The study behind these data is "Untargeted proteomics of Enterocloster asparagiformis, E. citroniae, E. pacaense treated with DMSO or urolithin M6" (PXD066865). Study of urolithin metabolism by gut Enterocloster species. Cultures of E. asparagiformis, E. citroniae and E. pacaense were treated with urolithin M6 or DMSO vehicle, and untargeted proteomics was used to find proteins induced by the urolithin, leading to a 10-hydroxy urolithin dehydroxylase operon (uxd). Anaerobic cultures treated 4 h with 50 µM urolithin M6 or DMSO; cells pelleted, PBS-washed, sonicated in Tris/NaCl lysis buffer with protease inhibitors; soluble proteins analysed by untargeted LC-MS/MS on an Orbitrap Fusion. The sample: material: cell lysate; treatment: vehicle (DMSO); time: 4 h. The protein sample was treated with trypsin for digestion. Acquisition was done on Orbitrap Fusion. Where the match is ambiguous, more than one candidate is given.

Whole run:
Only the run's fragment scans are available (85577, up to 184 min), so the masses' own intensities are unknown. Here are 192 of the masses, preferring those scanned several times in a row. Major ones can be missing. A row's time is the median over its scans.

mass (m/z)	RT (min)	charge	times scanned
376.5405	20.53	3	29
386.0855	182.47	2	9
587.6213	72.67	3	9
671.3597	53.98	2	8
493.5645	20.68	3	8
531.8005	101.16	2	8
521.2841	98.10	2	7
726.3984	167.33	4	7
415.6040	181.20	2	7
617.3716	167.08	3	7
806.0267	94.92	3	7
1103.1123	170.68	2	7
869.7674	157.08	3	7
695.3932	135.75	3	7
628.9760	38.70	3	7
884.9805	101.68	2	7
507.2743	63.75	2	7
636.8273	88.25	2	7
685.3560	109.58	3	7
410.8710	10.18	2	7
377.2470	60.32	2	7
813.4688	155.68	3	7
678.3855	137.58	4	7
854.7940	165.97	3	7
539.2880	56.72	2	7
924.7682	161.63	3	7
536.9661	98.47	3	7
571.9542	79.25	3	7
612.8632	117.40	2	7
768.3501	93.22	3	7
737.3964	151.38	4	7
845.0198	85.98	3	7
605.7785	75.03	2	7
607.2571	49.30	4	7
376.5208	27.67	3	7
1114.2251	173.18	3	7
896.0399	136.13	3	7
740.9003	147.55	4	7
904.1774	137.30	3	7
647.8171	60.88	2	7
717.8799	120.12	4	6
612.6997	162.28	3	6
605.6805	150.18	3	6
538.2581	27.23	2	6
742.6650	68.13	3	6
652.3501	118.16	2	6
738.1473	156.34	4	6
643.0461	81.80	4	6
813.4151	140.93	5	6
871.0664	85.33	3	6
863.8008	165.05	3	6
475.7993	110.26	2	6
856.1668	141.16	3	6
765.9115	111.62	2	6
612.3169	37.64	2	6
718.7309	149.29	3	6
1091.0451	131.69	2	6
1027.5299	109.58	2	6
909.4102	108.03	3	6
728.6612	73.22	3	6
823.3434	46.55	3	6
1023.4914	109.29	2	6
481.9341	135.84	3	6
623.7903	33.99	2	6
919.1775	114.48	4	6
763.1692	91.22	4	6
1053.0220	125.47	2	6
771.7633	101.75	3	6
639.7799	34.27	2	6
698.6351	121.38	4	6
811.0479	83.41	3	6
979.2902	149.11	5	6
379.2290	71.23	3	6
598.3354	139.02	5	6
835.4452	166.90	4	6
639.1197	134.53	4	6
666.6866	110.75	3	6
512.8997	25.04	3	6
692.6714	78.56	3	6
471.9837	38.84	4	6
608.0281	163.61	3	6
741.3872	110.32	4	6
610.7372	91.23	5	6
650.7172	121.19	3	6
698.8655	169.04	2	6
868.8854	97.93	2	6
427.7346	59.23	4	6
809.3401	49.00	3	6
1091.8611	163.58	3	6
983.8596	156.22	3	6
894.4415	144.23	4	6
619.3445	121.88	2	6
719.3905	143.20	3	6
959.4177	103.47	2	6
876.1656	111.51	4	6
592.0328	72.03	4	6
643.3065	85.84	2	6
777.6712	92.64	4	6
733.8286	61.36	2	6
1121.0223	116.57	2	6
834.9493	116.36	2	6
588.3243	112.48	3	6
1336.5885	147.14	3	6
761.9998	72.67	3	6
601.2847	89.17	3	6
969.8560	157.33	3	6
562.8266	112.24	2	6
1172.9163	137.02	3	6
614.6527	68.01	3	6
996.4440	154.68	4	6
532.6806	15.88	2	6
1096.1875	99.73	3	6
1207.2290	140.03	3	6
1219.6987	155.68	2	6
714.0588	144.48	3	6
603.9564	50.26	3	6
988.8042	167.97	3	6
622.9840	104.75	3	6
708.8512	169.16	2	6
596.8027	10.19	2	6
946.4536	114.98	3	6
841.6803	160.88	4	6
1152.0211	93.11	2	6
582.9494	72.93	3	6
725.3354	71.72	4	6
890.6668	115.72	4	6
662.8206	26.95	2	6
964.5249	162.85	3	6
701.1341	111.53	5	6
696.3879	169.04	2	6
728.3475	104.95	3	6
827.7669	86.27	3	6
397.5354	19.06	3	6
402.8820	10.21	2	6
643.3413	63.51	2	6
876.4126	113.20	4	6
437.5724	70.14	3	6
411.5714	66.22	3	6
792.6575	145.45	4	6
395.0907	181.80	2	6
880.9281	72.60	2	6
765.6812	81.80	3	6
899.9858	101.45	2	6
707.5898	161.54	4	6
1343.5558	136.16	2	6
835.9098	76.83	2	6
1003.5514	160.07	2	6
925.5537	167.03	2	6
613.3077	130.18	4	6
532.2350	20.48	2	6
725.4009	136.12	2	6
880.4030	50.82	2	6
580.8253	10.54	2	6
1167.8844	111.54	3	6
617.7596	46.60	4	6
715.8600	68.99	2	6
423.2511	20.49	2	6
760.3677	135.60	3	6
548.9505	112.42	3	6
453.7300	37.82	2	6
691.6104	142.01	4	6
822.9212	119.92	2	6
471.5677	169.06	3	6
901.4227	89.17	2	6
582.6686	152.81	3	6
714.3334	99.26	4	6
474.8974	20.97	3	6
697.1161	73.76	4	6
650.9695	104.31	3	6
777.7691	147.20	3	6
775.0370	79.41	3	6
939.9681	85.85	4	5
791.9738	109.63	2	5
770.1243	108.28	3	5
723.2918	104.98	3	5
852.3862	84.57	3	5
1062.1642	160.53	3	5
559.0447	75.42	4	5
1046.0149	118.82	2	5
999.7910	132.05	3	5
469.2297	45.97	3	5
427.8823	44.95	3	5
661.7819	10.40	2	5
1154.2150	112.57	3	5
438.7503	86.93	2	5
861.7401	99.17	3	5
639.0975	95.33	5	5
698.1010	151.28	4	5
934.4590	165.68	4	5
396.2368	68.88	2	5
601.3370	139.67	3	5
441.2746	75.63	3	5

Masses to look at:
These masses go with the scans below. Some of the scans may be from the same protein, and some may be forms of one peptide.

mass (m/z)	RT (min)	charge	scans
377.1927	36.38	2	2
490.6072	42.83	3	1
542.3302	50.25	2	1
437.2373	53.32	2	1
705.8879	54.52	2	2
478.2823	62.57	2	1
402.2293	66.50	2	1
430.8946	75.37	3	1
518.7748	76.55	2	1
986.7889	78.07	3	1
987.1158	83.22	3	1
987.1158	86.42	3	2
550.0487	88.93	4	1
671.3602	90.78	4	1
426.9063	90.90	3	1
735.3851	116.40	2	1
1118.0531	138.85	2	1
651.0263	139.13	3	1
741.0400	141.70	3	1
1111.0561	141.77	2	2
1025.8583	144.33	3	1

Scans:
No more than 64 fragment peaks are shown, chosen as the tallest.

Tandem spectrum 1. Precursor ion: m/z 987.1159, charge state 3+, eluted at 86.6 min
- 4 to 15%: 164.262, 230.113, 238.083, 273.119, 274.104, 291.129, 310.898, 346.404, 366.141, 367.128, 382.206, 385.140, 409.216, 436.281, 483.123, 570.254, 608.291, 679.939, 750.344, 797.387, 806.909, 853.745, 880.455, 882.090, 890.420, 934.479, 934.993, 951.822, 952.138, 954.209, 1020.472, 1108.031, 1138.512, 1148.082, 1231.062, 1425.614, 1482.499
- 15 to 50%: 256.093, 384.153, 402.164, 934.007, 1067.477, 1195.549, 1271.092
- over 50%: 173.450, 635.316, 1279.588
Best hit: N[Deamidated]GTQPAPADTVSSGHITGEAPGYDPEYAR (fairly confident)
From: Glutamate synthase-related protein (WMQ36_09415, A0ABV1D7V6, Enterocloster hominis)
Fragment annotation: 230.113 internal TQ, 256.093 b3-H2O, 274.104 b3, 384.153 b4-H2O, 385.140 b4-NH3, 402.164 b4, 409.216 y3, 570.254 b6, 635.316 y5, 750.344 y6, 1067.477 y9, 1138.512 y10, 1195.549 y23^2+, 1231.062 y24^2+, 1271.092 y25-NH3^2+, 1279.588 y25^2+, 1425.614 y13

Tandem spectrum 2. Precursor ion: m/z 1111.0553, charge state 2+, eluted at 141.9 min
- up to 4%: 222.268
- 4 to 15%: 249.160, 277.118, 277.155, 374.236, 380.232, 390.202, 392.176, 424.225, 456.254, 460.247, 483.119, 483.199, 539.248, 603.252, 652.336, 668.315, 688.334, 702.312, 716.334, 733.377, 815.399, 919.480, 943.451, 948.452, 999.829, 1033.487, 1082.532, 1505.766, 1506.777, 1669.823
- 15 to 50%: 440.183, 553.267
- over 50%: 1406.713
Best hit: YIFEYVPNLYSVTEENLK (confident)
From: Glutamate synthase-related protein (WMQ36_09415, A0ABV1D7V6, Enterocloster hominis)
Fragment annotation: 249.160 a2, 277.118 internal FE, 277.155 b2, 374.236 y3, 390.202 internal IFE, 424.225 b3, 440.183 internal FEY, 539.248 internal FEYV, 553.267 b4, 688.334 a5, 716.334 b5, 733.377 y6, 815.399 b6, 919.480 y8, 1082.532 y9, 1406.713 y12, 1505.766 y13, 1506.777 y13 M+1

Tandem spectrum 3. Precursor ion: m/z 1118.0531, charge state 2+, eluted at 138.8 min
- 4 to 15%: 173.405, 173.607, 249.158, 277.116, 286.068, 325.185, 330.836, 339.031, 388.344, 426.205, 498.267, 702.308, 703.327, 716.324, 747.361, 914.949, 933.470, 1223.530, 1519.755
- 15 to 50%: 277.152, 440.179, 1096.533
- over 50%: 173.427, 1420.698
Best hit: YIFEYVPNLYSVSEENLR (fairly confident)
From: a variant or close relative of Glutamate synthase-related protein (WMQ36_09415, A0ABV1D7V6, Enterocloster hominis)
Fragment annotation: 249.158 a2, 277.116 internal FE, 277.152 b2, 325.185 internal PNL, 440.179 internal FEY, 716.324 b5, 747.361 y6, 933.470 y8, 1096.533 y9, 1420.698 y12, 1519.755 y13

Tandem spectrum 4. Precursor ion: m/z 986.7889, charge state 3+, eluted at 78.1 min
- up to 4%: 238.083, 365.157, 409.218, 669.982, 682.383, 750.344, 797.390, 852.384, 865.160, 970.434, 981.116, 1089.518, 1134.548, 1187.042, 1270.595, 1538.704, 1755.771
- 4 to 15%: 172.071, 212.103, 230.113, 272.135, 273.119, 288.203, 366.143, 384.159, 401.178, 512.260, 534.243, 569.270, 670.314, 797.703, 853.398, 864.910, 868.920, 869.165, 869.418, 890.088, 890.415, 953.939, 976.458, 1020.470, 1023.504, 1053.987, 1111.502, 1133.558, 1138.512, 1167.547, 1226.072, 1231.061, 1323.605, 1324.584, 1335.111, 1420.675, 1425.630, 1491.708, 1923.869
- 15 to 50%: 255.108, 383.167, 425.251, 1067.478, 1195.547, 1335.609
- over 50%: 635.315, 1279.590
Relative to scan 1, this peptide measures about 0.98 Da lighter. The peaks in common include scan 1's y5, y6, y9, y10, y13, y23^2+, y24^2+ and y25^2+. Moved by the same mass: that scan's b3 to 273.119, b4 to 401.178, b6 to 569.270.
Best hit: NGTQPAPADTVSSGHITGEAPGYDPEYAR (confident)
From: Glutamate synthase-related protein (WMQ36_09415, A0ABV1D7V6, Enterocloster hominis)
Fragment annotation: 172.071 b2, 212.103 internal TQ-H2O, 230.113 internal TQ, 255.108 b3-H2O, 273.119 b3, 383.167 b4-H2O, 401.178 b4, 409.218 y3, 534.243 y9^2+, 569.270 b6, 635.315 y5, 750.344 y6, 852.384 b9, 953.939 y18^2+, 970.434 y8, 981.116 precursor-NH3^3+, 1053.987 y20^2+, 1067.478 y9, 1111.502 y21^2+, 1138.512 y10, 1187.042 y23-NH3^2+, 1195.547 y23^2+, 1231.061 y24^2+, 1270.595 y25-H2O^2+, 1279.590 y25^2+, 1324.584 y12, 1335.111 y26-NH3^2+, 1335.609 y26-NH3^2+ M+1, 1425.630 y13, 1538.704 y14

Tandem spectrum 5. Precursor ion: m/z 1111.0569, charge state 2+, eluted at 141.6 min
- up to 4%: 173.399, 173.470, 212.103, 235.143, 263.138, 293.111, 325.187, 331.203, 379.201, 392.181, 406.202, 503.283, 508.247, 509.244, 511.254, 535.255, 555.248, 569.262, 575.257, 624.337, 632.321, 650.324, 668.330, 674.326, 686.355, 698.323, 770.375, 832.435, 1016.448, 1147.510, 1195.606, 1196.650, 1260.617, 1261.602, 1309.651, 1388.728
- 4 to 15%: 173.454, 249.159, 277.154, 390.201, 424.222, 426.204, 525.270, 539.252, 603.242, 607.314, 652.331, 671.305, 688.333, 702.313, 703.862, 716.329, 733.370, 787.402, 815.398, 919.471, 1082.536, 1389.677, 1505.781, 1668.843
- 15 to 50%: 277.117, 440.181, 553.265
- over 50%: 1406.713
The same precursor as scan 2 and at about the same time. The peaks in common include that scan's b4, b5, b6, y6, y8, y9, y12 and y13.
Best hit: YIFEYVPNLYSVTEENLK (confident)
From: Glutamate synthase-related protein (WMQ36_09415, A0ABV1D7V6, Enterocloster hominis)
Fragment annotation: 212.103 internal PN, 235.143 internal YV-CO, 249.159 a2, 263.138 internal YV, 277.117 internal FE, 277.154 b2, 293.111 internal EY, 325.187 internal PNL, 390.201 internal IFE, 392.181 internal EYV, 424.222 b3, 440.181 internal FEY, 503.283 y4, 525.270 a4, 535.255 b4-H2O, 539.252 internal FEYV, 553.265 b4, 632.321 y5, 688.333 a5, 698.323 b5-H2O, 703.862 y12^2+, 716.329 b5, 733.370 y6, 787.402 a6, 815.398 b6, 832.435 y7, 919.471 y8, 1082.536 y9, 1195.606 y10, 1309.651 y11, 1389.677 b11, 1406.713 y12, 1505.781 y13, 1668.843 y14

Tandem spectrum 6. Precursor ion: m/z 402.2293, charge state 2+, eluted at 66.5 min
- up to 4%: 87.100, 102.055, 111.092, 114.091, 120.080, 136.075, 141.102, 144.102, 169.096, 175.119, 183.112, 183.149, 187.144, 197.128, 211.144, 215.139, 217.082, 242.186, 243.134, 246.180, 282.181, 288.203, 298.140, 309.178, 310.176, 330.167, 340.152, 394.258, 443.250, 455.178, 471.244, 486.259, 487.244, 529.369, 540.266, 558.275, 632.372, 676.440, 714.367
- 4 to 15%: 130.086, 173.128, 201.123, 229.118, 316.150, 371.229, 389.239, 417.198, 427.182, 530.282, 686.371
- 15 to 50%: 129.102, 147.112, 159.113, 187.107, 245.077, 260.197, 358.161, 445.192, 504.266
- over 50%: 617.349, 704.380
Best hit: VSLDEIK (confident)
From: Glutamate synthase-related protein (WMQ36_09415, A0ABV1D7V6, Enterocloster hominis)
Fragment annotation: 102.055 immonium E, 129.102 y1-H2O, 130.086 y1-NH3, 147.112 y1, 159.113 a2, 169.096 b2-H2O, 173.128 internal SL-CO, 183.112 internal SL-H2O, 187.107 b2, 201.123 internal SL, 215.139 internal EI-CO, 217.082 internal DE-CO, 229.118 internal LD, 242.186 y2-H2O, 243.134 internal EI, 245.077 internal DE, 260.197 y2, 282.181 b3-H2O, 298.140 internal SLD-H2O, 309.178 y5^2+, 316.150 internal SLD, 340.152 internal LDE-H2O, 358.161 internal LDE, 371.229 y3-H2O, 389.239 y3, 445.192 internal SLDE, 471.244 internal LDEI, 486.259 y4-H2O, 487.244 y4-NH3, 504.266 y4, 617.349 y5, 686.371 y6-H2O, 704.380 y6

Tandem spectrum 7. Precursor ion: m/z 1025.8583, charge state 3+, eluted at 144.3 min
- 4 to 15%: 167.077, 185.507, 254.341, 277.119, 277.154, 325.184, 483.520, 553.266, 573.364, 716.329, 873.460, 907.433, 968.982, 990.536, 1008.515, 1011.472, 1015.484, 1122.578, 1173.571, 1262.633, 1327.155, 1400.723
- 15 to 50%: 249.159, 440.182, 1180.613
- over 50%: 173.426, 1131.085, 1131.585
Against scan 5, the neutral mass is about 854.45 Da heavier. Shared peaks include scan 5's b2, b4 and b5. Moved by the same mass, divided by the ion's charge: scan 5's y12^2+ to 1131.085 (y20^2+ here).
Best hit: YIFEYVPNLYSVTEENLKNADAIEIK (fairly confident)
From: Glutamate synthase-related protein (WMQ36_09415, A0ABV1D7V6, Enterocloster hominis)
Fragment annotation: 249.159 a2, 277.154 b2, 325.184 internal PNL, 440.182 internal FEY, 553.266 b4, 573.364 y5, 716.329 b5, 873.460 y8, 968.982 y17^2+, 1122.578 y20-NH3^2+, 1131.085 y20^2+, 1131.585 y20^2+ M+1, 1180.613 y21^2+

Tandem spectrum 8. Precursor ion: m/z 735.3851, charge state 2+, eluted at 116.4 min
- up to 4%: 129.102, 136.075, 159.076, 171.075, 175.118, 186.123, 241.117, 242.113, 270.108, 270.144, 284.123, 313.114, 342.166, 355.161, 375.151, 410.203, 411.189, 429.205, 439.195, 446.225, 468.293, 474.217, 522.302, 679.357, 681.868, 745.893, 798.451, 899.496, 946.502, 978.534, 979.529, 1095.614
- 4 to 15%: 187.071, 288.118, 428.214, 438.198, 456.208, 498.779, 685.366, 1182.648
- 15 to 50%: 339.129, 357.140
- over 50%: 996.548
Best hit: DATSVPTIYALYR (confident)
From: Glutamate synthase-related protein (WMQ36_09415, A0ABV1D7V6, Enterocloster hominis)
Fragment annotation: 136.075 immonium Y, 159.076 a2, 175.118 y1, 187.071 b2, 270.108 b3-H2O, 288.118 b3, 357.140 b4-H2O, 375.151 b4, 446.225 a5, 456.208 b5-H2O, 474.217 b5, 498.779 y8^2+, 522.302 y4, 685.366 y5, 798.451 y6, 899.496 y7, 978.534 y8-H2O, 979.529 y8-NH3, 996.548 y8, 1095.614 y9, 1182.648 y10

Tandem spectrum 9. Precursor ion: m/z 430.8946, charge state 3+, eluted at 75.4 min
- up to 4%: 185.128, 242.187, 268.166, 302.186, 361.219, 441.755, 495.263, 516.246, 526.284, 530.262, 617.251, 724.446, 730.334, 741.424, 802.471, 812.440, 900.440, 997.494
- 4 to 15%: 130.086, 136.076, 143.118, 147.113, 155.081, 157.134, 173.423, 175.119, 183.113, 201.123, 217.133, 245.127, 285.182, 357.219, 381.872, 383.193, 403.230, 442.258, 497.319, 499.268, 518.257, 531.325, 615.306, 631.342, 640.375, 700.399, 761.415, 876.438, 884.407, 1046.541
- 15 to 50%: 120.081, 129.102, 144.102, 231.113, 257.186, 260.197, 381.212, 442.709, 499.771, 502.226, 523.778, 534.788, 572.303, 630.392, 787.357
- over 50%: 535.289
Best hit: FPGIDTREDLK (confident)
From: Glutamate synthase-related protein (WMQ36_09415, A0ABV1D7V6, Enterocloster hominis)
Fragment annotation: 120.081 immonium F, 129.102 y1-H2O, 130.086 y1-NH3, 147.113 y1, 217.133 a2, 242.187 y2-H2O, 245.127 b2, 260.197 y2, 268.166 internal PGI, 357.219 y3-H2O, 381.212 y6^2+, 381.872 y10^3+, 383.193 internal PGID, 495.263 y8^2+, 502.226 internal DTRE, 516.246 b9^2+, 523.778 y9^2+, 530.262 b5, 572.303 y10^2+, 761.415 y6, 876.438 y7, 1046.541 y9

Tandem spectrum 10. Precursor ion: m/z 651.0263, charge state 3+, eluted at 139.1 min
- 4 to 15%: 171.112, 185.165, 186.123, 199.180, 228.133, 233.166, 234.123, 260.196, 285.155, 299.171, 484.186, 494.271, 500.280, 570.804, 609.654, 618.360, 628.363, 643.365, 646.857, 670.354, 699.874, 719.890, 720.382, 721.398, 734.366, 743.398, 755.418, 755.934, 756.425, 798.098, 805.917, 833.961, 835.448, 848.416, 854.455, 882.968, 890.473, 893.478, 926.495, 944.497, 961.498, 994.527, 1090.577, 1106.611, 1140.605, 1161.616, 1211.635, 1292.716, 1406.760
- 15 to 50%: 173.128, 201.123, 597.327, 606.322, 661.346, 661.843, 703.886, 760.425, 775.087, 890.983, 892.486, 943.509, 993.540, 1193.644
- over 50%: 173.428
Best hit: VANFLNVSLEEIKTFAR (confident)
From: a variant or close relative of Glutamate synthase-related protein (WMQ36_09415, A0ABV1D7V6, Enterocloster hominis)
Fragment annotation: 171.112 b2, 285.155 b3, 494.271 y4, 597.327 y10^2+, 646.857 y11^2+, 703.886 y12^2+, 760.425 y13^2+, 833.961 y14^2+, 890.983 y15^2+, 926.495 y16^2+, 993.540 y8, 1106.611 y9, 1193.644 y10, 1292.716 y11, 1406.760 y12

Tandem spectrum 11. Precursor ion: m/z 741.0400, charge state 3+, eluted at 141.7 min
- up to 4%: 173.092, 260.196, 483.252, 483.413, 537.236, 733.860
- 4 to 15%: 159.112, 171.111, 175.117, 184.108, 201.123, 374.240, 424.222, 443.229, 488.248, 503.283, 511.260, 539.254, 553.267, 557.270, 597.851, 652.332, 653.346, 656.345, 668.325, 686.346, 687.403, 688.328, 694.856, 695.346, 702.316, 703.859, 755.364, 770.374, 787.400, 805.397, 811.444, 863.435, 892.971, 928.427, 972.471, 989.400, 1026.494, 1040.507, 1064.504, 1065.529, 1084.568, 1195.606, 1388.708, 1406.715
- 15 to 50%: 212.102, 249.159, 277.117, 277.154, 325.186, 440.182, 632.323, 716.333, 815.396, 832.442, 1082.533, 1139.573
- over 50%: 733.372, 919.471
Same neutral mass as scan 5, at another charge and at about the same time. Recurring here: that scan's y5, y6, y7, y8, y9, y10, y12 and y12^2+.
Best hit: YIFEYVPNLYSVTEENLK (confident)
From: Glutamate synthase-related protein (WMQ36_09415, A0ABV1D7V6, Enterocloster hominis)
Fragment annotation: 184.108 internal PN-CO, 201.123 internal VT, 212.102 internal PN, 249.159 a2, 260.196 y2, 277.117 internal FE, 277.154 b2, 325.186 internal PNL, 374.240 y3, 424.222 b3, 440.182 internal FEY, 488.248 internal PNLY, 503.283 y4, 553.267 b4, 632.323 y5, 688.328 a5, 694.856 y12-H2O^2+, 695.346 y12-NH3^2+, 703.859 y12^2+, 716.333 b5, 733.372 y6, 787.400 a6, 815.396 b6, 832.442 y7, 919.471 y8, 1026.494 b8, 1082.533 y9, 1139.573 b9, 1195.606 y10, 1388.708 y12-H2O, 1406.715 y12

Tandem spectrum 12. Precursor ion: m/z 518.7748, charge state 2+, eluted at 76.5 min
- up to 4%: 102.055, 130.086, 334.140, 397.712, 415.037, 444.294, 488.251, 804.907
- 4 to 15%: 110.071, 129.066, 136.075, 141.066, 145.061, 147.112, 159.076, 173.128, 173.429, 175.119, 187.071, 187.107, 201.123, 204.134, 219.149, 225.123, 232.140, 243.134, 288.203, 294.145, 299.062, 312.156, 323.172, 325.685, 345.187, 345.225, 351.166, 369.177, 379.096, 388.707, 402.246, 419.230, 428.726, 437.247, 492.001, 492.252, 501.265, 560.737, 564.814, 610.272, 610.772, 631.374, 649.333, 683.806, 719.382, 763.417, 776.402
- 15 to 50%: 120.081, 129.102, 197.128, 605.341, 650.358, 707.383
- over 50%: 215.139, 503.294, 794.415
Best hit: EISGFTNIR (confident)
From: Glutamate synthase-related protein (WMQ36_09415, A0ABV1D7V6, Enterocloster hominis)
Fragment annotation: 102.055 a1, 120.081 immonium F, 145.061 internal SG, 173.128 internal IS-CO, 175.119 y1, 201.123 internal IS, 215.139 a2, 225.123 b2-H2O, 243.134 b2, 288.203 y2, 312.156 b3-H2O, 325.685 y5^2+, 345.187 y6-H2O^2+, 369.177 b4-H2O, 388.707 y7-H2O^2+, 397.712 y7^2+, 402.246 y3, 503.294 y4, 650.358 y5, 707.383 y6, 776.402 y7-H2O, 794.415 y7

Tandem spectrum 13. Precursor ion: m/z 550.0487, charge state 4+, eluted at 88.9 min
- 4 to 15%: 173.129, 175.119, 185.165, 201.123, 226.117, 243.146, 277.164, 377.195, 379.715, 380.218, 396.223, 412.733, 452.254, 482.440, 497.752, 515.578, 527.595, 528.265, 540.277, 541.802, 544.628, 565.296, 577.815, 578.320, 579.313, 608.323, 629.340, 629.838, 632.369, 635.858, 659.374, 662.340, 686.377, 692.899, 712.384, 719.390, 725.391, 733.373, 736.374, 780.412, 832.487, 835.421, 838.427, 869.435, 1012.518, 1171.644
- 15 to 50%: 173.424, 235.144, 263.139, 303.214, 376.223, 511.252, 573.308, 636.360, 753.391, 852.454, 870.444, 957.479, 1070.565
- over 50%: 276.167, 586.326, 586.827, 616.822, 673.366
Best hit: NKPLGQDVISPSRFPGIDTR (fairly confident)
From: Glutamate synthase-related protein (WMQ36_09415, A0ABV1D7V6, Enterocloster hominis)
Fragment annotation: 175.119 y1, 226.117 b2-NH3, 243.146 b2, 276.167 y2, 377.195 b7^2+, 396.223 internal PLGQ, 511.252 internal PLGQD, 565.296 b16^3+, 573.308 y10^2+, 616.822 y11^2+, 673.366 y12^2+, 725.391 a7, 753.391 b7, 780.412 y14^2+, 835.421 b8-NH3, 852.454 b8

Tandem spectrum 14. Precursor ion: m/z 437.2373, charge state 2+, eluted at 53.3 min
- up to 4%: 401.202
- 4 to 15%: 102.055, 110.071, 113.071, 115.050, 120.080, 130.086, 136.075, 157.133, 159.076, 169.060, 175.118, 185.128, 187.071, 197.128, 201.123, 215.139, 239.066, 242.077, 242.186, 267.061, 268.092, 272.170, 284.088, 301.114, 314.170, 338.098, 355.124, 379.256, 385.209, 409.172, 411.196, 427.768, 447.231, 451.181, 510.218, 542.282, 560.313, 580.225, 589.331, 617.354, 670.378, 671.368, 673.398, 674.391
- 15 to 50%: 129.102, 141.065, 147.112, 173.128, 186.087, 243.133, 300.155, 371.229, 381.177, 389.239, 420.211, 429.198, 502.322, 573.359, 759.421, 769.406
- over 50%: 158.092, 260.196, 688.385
Best hit: NADAIEIK (confident)
From: Glutamate synthase-related protein (WMQ36_09415, A0ABV1D7V6, Enterocloster hominis)
Fragment annotation: 102.055 immonium E, 129.102 y1-H2O, 130.086 y1-NH3, 147.112 y1, 157.133 internal AI-CO, 158.092 a2, 159.076 internal AD-CO, 169.060 b2-NH3, 185.128 internal AI, 186.087 b2, 187.071 internal AD, 215.139 internal IE-CO, 242.186 y2-H2O, 243.133 internal IE, 260.196 y2, 284.088 b3-NH3, 300.155 internal DAI, 301.114 b3, 314.170 internal AIE, 355.124 b4-NH3, 371.229 y3-H2O, 389.239 y3, 429.198 internal DAIE, 502.322 y4, 573.359 y5, 670.378 y6-H2O, 688.385 y6, 759.421 y7

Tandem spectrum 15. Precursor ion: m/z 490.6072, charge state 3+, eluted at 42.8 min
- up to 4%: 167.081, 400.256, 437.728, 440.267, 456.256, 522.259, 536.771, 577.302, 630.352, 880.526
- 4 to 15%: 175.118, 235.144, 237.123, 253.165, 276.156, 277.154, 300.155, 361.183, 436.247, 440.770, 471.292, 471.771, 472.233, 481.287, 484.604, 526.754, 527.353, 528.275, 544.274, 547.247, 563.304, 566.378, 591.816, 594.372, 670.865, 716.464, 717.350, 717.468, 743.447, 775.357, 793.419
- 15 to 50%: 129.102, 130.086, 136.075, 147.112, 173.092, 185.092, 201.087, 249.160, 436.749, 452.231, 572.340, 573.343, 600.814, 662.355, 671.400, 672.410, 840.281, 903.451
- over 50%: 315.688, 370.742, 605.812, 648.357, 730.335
Best hit: LREESDGRPIGIK (confident)
From: Glutamate synthase-related protein (WMQ36_09415, A0ABV1D7V6, Enterocloster hominis)
Fragment annotation: 129.102 y1-H2O, 130.086 y1-NH3, 147.112 y1, 253.165 b2-NH3, 370.742 y7^2+, 471.771 y9^2+, 472.233 b8^2+, 484.604 precursor-H2O^3+, 527.353 y5, 528.275 b4, 577.302 b10^2+, 600.814 y11^2+, 605.812 b11^2+, 662.355 b12^2+, 730.335 b6

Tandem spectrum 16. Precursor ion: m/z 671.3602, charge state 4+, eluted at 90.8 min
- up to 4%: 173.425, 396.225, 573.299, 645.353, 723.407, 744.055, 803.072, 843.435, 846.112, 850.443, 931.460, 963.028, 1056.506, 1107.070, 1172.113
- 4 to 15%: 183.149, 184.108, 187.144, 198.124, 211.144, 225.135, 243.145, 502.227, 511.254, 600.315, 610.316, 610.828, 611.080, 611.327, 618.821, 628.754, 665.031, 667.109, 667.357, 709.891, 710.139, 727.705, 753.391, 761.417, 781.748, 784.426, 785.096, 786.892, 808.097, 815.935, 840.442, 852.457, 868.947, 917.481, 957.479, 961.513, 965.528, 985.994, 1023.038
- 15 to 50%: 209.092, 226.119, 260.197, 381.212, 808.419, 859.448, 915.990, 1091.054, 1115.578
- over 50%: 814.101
Against scan 13, the neutral mass is about 485.25 Da heavier. The peaks in common include scan 13's b2, b7 and b8. Moved by the same mass, divided by the ion's charge: that scan's y2 to 761.417 (y6 here), y10^2+ to 815.935 (y14^2+ here), y11^2+ to 859.448 (y15^2+ here), y12^2+ to 915.990 (y16^2+ here), y14^2+ to 1023.038 (y18^2+ here).
Best hit: NKPLGQDVISPSRFPGIDTREDLK (confident)
From: Glutamate synthase-related protein (WMQ36_09415, A0ABV1D7V6, Enterocloster hominis)
Fragment annotation: 183.149 internal PL-CO, 211.144 internal PL, 225.135 b2-H2O, 226.119 b2-NH3, 243.145 b2, 260.197 y2, 381.212 y6^2+, 396.225 internal PLGQ, 502.227 internal DTRE, 511.254 internal PLGQD, 573.299 y15^3+, 610.316 b12-NH3^2+, 610.828 y22^4+, 611.080 y22^4+ M+1, 611.327 y22^4+ M+2, 667.109 precursor-NH3^4+, 667.357 precursor-NH3^4+ M+1, 744.055 y20^3+, 753.391 b7, 761.417 y6, 781.748 y21^3+, 808.419 b22^3+, 814.101 y22^3+, 815.935 y14^2+, 846.112 b23^3+, 850.443 y15-H2O^2+, 852.457 b8, 859.448 y15^2+, 915.990 y16^2+, 961.513 b18^2+, 1023.038 y18^2+, 1107.070 y20-NH3^2+, 1115.578 y20^2+, 1172.113 y21^2+

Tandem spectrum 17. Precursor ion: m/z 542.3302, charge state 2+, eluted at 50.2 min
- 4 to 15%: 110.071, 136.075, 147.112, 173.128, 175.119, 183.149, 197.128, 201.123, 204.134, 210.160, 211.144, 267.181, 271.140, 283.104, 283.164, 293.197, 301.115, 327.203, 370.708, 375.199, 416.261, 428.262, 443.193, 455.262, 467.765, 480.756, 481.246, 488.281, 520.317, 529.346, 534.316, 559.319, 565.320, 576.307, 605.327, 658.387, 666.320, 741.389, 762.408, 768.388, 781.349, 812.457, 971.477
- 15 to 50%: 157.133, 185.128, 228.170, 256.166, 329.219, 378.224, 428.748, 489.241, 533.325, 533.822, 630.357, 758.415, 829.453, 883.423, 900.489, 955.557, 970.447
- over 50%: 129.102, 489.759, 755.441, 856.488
Best hit: KVTPEIAAVR (confident)
From: Glutamate synthase-related protein (WMQ36_09415, A0ABV1D7V6, Enterocloster hominis)
Fragment annotation: 175.119 y1, 210.160 b2-H2O, 211.144 b2-NH3, 228.170 b2, 256.166 internal IAA, 329.219 b3, 378.224 y7^2+, 416.261 y4, 428.748 y8^2+, 529.346 y5, 533.325 precursor-H2O^2+, 533.822 precursor-H2O^2+ M+1, 658.387 y6, 755.441 y7, 856.488 y8, 955.557 y9

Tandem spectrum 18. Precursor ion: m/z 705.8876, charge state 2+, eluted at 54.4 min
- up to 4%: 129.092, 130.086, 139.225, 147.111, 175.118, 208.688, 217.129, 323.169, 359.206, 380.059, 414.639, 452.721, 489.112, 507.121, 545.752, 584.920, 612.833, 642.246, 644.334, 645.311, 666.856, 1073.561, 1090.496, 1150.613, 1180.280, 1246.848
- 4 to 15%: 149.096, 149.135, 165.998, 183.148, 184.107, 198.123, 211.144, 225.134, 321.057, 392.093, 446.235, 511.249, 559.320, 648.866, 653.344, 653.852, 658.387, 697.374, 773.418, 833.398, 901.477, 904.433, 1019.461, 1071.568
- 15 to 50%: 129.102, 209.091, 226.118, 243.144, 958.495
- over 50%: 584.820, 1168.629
Best hit: NKPLGQDVISPSR (confident)
From: Glutamate synthase-related protein (WMQ36_09415, A0ABV1D7V6, Enterocloster hominis)
Fragment annotation: 175.118 y1, 183.148 internal PL-CO, 211.144 internal PL, 225.134 b2-H2O, 226.118 b2-NH3, 243.144 b2, 323.169 b3-NH3, 359.206 y3, 446.235 y4, 511.249 internal PLGQD, 559.320 y5, 584.820 y11^2+, 648.866 y12^2+, 658.387 y6, 697.374 precursor-NH3^2+, 773.418 y7, 901.477 y8, 958.495 y9, 1071.568 y10, 1150.613 y11-H2O, 1168.629 y11

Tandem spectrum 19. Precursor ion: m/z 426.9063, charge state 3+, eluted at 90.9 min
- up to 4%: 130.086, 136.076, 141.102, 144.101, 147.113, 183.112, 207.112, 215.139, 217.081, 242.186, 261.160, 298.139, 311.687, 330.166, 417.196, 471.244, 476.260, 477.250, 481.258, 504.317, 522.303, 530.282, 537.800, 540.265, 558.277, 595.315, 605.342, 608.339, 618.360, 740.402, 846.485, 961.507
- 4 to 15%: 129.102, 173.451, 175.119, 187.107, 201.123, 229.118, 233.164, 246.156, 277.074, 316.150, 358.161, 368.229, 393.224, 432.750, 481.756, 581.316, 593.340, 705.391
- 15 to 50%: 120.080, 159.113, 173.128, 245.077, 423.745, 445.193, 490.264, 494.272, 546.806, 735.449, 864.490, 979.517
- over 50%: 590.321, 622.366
Against scan 6, this peptide measures about 475.25 Da heavier. The peaks in common include that scan's b2. Moved by the same mass, divided by the ion's charge: that scan's y1 to 622.366 (y5 here), y2 to 735.449 (y6 here), y3 to 864.490 (y7 here), y4 to 979.517 (y8 here), y5^2+ to 546.806 (y9^2+ here).
Best hit: VSLDEIKTFAR (confident)
From: Glutamate synthase-related protein (WMQ36_09415, A0ABV1D7V6, Enterocloster hominis)
Fragment annotation: 120.080 immonium F, 159.113 a2, 173.128 internal SL-CO, 175.119 y1, 183.112 internal SL-H2O, 187.107 b2, 201.123 internal SL, 217.081 internal DE-CO, 229.118 internal LD, 242.186 internal IK, 245.077 internal DE, 246.156 y2, 298.139 internal SLD-H2O, 311.687 y5^2+, 316.150 internal SLD, 358.161 internal LDE, 368.229 y6^2+, 393.224 y3, 423.745 y7-H2O^2+, 432.750 y7^2+, 445.193 internal SLDE, 471.244 internal LDEI, 476.260 y4-H2O, 477.250 y4-NH3, 481.258 y8-H2O^2+, 490.264 y8^2+, 494.272 y4, 537.800 y9-H2O^2+, 546.806 y9^2+, 581.316 y10-H2O^2+, 590.321 y10^2+, 605.342 y5-NH3, 622.366 y5, 735.449 y6, 846.485 y7-H2O, 864.490 y7, 961.507 y8-H2O, 979.517 y8

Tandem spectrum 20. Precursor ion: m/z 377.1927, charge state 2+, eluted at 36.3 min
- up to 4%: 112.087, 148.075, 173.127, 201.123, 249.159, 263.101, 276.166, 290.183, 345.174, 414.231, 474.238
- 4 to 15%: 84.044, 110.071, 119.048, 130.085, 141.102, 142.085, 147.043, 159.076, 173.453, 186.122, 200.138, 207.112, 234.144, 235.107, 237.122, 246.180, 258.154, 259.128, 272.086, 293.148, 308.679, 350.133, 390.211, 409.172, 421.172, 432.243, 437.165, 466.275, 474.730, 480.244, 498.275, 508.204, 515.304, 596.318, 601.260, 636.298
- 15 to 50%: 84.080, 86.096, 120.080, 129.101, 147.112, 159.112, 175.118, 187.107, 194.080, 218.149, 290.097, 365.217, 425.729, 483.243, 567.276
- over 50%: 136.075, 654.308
Best hit: VSSDFAK (confident)
From: Glutamate synthase-related protein (WMQ36_09415, A0ABV1D7V6, Enterocloster hominis)
Fragment annotation: 84.080 immonium K-NH3, 120.080 immonium F, 129.101 y1-H2O, 130.085 y1-NH3, 147.112 y1, 159.112 a2, 187.107 b2, 200.138 y2-H2O, 201.123 y2-NH3, 218.149 y2, 272.086 internal SSD-H2O, 290.097 internal SSD, 350.133 internal SDF, 365.217 y3, 421.172 internal SDFA, 437.165 internal SSDF, 480.244 y4, 567.276 y5, 636.298 y6-H2O, 654.308 y6

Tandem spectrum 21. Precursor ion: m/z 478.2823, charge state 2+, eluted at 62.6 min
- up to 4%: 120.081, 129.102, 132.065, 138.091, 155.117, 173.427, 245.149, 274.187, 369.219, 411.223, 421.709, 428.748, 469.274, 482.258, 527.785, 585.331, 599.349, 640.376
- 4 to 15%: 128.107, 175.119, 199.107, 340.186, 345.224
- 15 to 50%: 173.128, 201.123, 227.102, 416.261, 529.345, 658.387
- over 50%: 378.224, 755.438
Relative to scan 17, the neutral mass is about 128.10 Da lighter. Shared peaks include that scan's y1, y4, y5, y6, y7, y7^2+ and y8^2+. Shifted by that mass: that scan's b3 to 201.123 (b2 here).
Best hit: VTPEIAAVR (confident)
From: Glutamate synthase-related protein (WMQ36_09415, A0ABV1D7V6, Enterocloster hominis)
Fragment annotation: 173.128 a2, 175.119 y1, 199.107 internal TP, 201.123 b2, 227.102 internal PE, 274.187 y2, 340.186 internal PEI, 345.224 y3, 369.219 y7-H2O^2+, 378.224 y7^2+, 411.223 internal PEIA, 416.261 y4, 428.748 y8^2+, 469.274 precursor-H2O^2+, 482.258 internal PEIAA, 529.345 y5, 640.376 y6-H2O, 658.387 y6, 755.438 y7

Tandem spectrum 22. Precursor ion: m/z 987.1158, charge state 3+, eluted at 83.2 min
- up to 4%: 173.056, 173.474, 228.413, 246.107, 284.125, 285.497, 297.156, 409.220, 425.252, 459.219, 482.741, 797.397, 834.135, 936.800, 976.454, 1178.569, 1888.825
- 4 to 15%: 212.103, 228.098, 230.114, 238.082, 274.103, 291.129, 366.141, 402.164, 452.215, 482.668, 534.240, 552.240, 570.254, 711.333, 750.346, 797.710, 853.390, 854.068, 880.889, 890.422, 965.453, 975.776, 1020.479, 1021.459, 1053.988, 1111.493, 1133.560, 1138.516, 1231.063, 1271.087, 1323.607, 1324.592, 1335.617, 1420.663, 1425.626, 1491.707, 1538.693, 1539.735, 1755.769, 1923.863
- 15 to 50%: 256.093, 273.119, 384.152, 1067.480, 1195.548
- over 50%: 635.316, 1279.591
Same precursor as scan 1, but 3 min earlier. Recurring here: scan 1's y5, y6, y9, y10, y13, y23^2+, y24^2+ and y25^2+.
Best hit: N[Deamidated]GTQPAPADTVSSGHITGEAPGYDPEYAR (confident)
From: Glutamate synthase-related protein (WMQ36_09415, A0ABV1D7V6, Enterocloster hominis)
Fragment annotation: 173.056 b2, 212.103 internal TQ-H2O, 230.114 internal TQ, 246.107 a3, 256.093 b3-H2O, 274.103 b3, 284.125 internal PAD, 297.156 internal QPA, 384.152 b4-H2O, 402.164 b4, 409.220 y3, 452.215 internal PAPAD, 534.240 y9^2+, 552.240 b6-H2O, 570.254 b6, 635.316 y5, 750.346 y6, 1053.988 y20^2+, 1067.480 y9, 1111.493 y21^2+, 1138.516 y10, 1195.548 y23^2+, 1231.063 y24^2+, 1271.087 y25-NH3^2+, 1279.591 y25^2+, 1324.592 y12, 1425.626 y13, 1538.693 y14, 1888.825 y18-H2O

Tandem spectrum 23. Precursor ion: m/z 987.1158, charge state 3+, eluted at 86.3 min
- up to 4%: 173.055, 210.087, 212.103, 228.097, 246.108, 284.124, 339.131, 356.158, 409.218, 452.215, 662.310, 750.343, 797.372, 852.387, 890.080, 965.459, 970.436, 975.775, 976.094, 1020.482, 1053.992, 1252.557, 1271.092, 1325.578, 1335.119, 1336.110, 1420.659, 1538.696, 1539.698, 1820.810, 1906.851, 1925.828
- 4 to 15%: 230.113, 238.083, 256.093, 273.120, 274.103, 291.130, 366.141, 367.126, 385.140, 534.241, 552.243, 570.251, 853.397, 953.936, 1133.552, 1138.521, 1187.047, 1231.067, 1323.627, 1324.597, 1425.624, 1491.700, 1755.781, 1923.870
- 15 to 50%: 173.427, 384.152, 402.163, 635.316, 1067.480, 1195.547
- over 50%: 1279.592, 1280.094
The same precursor as scan 22, but 3 min later. Shared peaks include that scan's y10, y12, y13, y14, y20^2+, y23^2+, y24^2+ and y25^2+.
Best hit: N[Deamidated]GTQPAPADTVSSGHITGEAPGYDPEYAR (fairly confident)
From: Glutamate synthase-related protein (WMQ36_09415, A0ABV1D7V6, Enterocloster hominis)
Fragment annotation: 173.055 b2, 212.103 internal TQ-H2O, 230.113 internal TQ, 246.108 a3, 256.093 b3-H2O, 274.103 b3, 284.124 internal PAD, 384.152 b4-H2O, 385.140 b4-NH3, 402.163 b4, 409.218 y3, 452.215 internal PAPAD, 534.241 y9^2+, 552.243 b6-H2O, 570.251 b6, 635.316 y5, 750.343 y6, 953.936 y18^2+, 970.436 y8, 1053.992 y20^2+, 1067.480 y9, 1138.521 y10, 1187.047 y23-NH3^2+, 1195.547 y23^2+, 1231.067 y24^2+, 1271.092 y25-NH3^2+, 1279.592 y25^2+, 1280.094 y25^2+ M+1, 1324.597 y12, 1335.119 y26-NH3^2+, 1425.624 y13, 1538.696 y14, 1539.698 y14 M+1, 1906.851 y18

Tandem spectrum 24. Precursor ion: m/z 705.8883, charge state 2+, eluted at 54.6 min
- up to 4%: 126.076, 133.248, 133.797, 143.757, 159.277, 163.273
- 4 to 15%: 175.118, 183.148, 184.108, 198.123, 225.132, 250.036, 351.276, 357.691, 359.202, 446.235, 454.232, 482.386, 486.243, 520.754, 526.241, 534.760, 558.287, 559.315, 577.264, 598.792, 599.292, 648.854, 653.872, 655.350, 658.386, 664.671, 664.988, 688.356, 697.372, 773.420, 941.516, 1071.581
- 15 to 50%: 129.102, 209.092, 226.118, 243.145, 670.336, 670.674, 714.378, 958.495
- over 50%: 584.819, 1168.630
The same precursor as scan 18 and at about the same time. The peaks in common include scan 18's y4, y5, y6, y7, y9, y10, y11 and y11^2+.
Best hit: NKPLGQDVISPSR (confident)
From: Glutamate synthase-related protein (WMQ36_09415, A0ABV1D7V6, Enterocloster hominis)
Fragment annotation: 175.118 y1, 225.132 b2-H2O, 226.118 b2-NH3, 243.145 b2, 359.202 y3, 446.235 y4, 559.315 y5, 584.819 y11^2+, 658.386 y6, 697.372 precursor-NH3^2+, 773.420 y7, 958.495 y9, 1071.581 y10, 1168.630 y11

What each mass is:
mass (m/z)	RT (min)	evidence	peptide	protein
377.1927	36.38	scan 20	VSSDFAK	Glutamate synthase-related protein (A0ABV1D7V6)
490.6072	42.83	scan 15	LREESDGRPIGIK	Glutamate synthase-related protein (A0ABV1D7V6)
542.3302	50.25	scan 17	KVTPEIAAVR	Glutamate synthase-related protein (A0ABV1D7V6)
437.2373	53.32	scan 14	NADAIEIK	Glutamate synthase-related protein (A0ABV1D7V6)
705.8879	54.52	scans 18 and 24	NKPLGQDVISPSR	Glutamate synthase-related protein (A0ABV1D7V6)
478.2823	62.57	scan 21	VTPEIAAVR	Glutamate synthase-related protein (A0ABV1D7V6)
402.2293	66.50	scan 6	VSLDEIK	Glutamate synthase-related protein (A0ABV1D7V6)
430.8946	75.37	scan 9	FPGIDTREDLK	Glutamate synthase-related protein (A0ABV1D7V6)
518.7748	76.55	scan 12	EISGFTNIR	Glutamate synthase-related protein (A0ABV1D7V6)
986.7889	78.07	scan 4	NGTQPAPADTVSSGHITGEAPGYDPEYAR	Glutamate synthase-related protein (A0ABV1D7V6)
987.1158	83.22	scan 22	N[Deamidated]GTQPAPADTVSSGHITGEAPGYDPEYAR	Glutamate synthase-related protein (A0ABV1D7V6)
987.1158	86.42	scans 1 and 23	N[Deamidated]GTQPAPADTVSSGHITGEAPGYDPEYAR	Glutamate synthase-related protein (A0ABV1D7V6)
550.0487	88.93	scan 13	NKPLGQDVISPSRFPGIDTR	Glutamate synthase-related protein (A0ABV1D7V6)
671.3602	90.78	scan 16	NKPLGQDVISPSRFPGIDTREDLK	Glutamate synthase-related protein (A0ABV1D7V6)
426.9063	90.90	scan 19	VSLDEIKTFAR	Glutamate synthase-related protein (A0ABV1D7V6)
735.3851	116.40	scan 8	DATSVPTIYALYR	Glutamate synthase-related protein (A0ABV1D7V6)
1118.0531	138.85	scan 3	YIFEYVPNLYSVSEENLR	a variant or close relative of Glutamate synthase-related protein (A0ABV1D7V6)
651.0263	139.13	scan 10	VANFLNVSLEEIKTFAR	a variant or close relative of Glutamate synthase-related protein (A0ABV1D7V6)
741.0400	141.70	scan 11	YIFEYVPNLYSVTEENLK	Glutamate synthase-related protein (A0ABV1D7V6)
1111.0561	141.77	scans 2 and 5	YIFEYVPNLYSVTEENLK	Glutamate synthase-related protein (A0ABV1D7V6)
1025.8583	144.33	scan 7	YIFEYVPNLYSVTEENLKNADAIEIK	Glutamate synthase-related protein (A0ABV1D7V6)

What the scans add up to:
- Scans 1, 2, 3, 4, 5, 6, 7, 8, 9, 10, 11, 12, 13, 14, 15, 16, 17, 18, 19, 20, 21, 22, 23 and 24: 18 peptides of Glutamate synthase-related protein (WMQ36_09415, A0ABV1D7V6, Enterocloster hominis) or of its close relatives.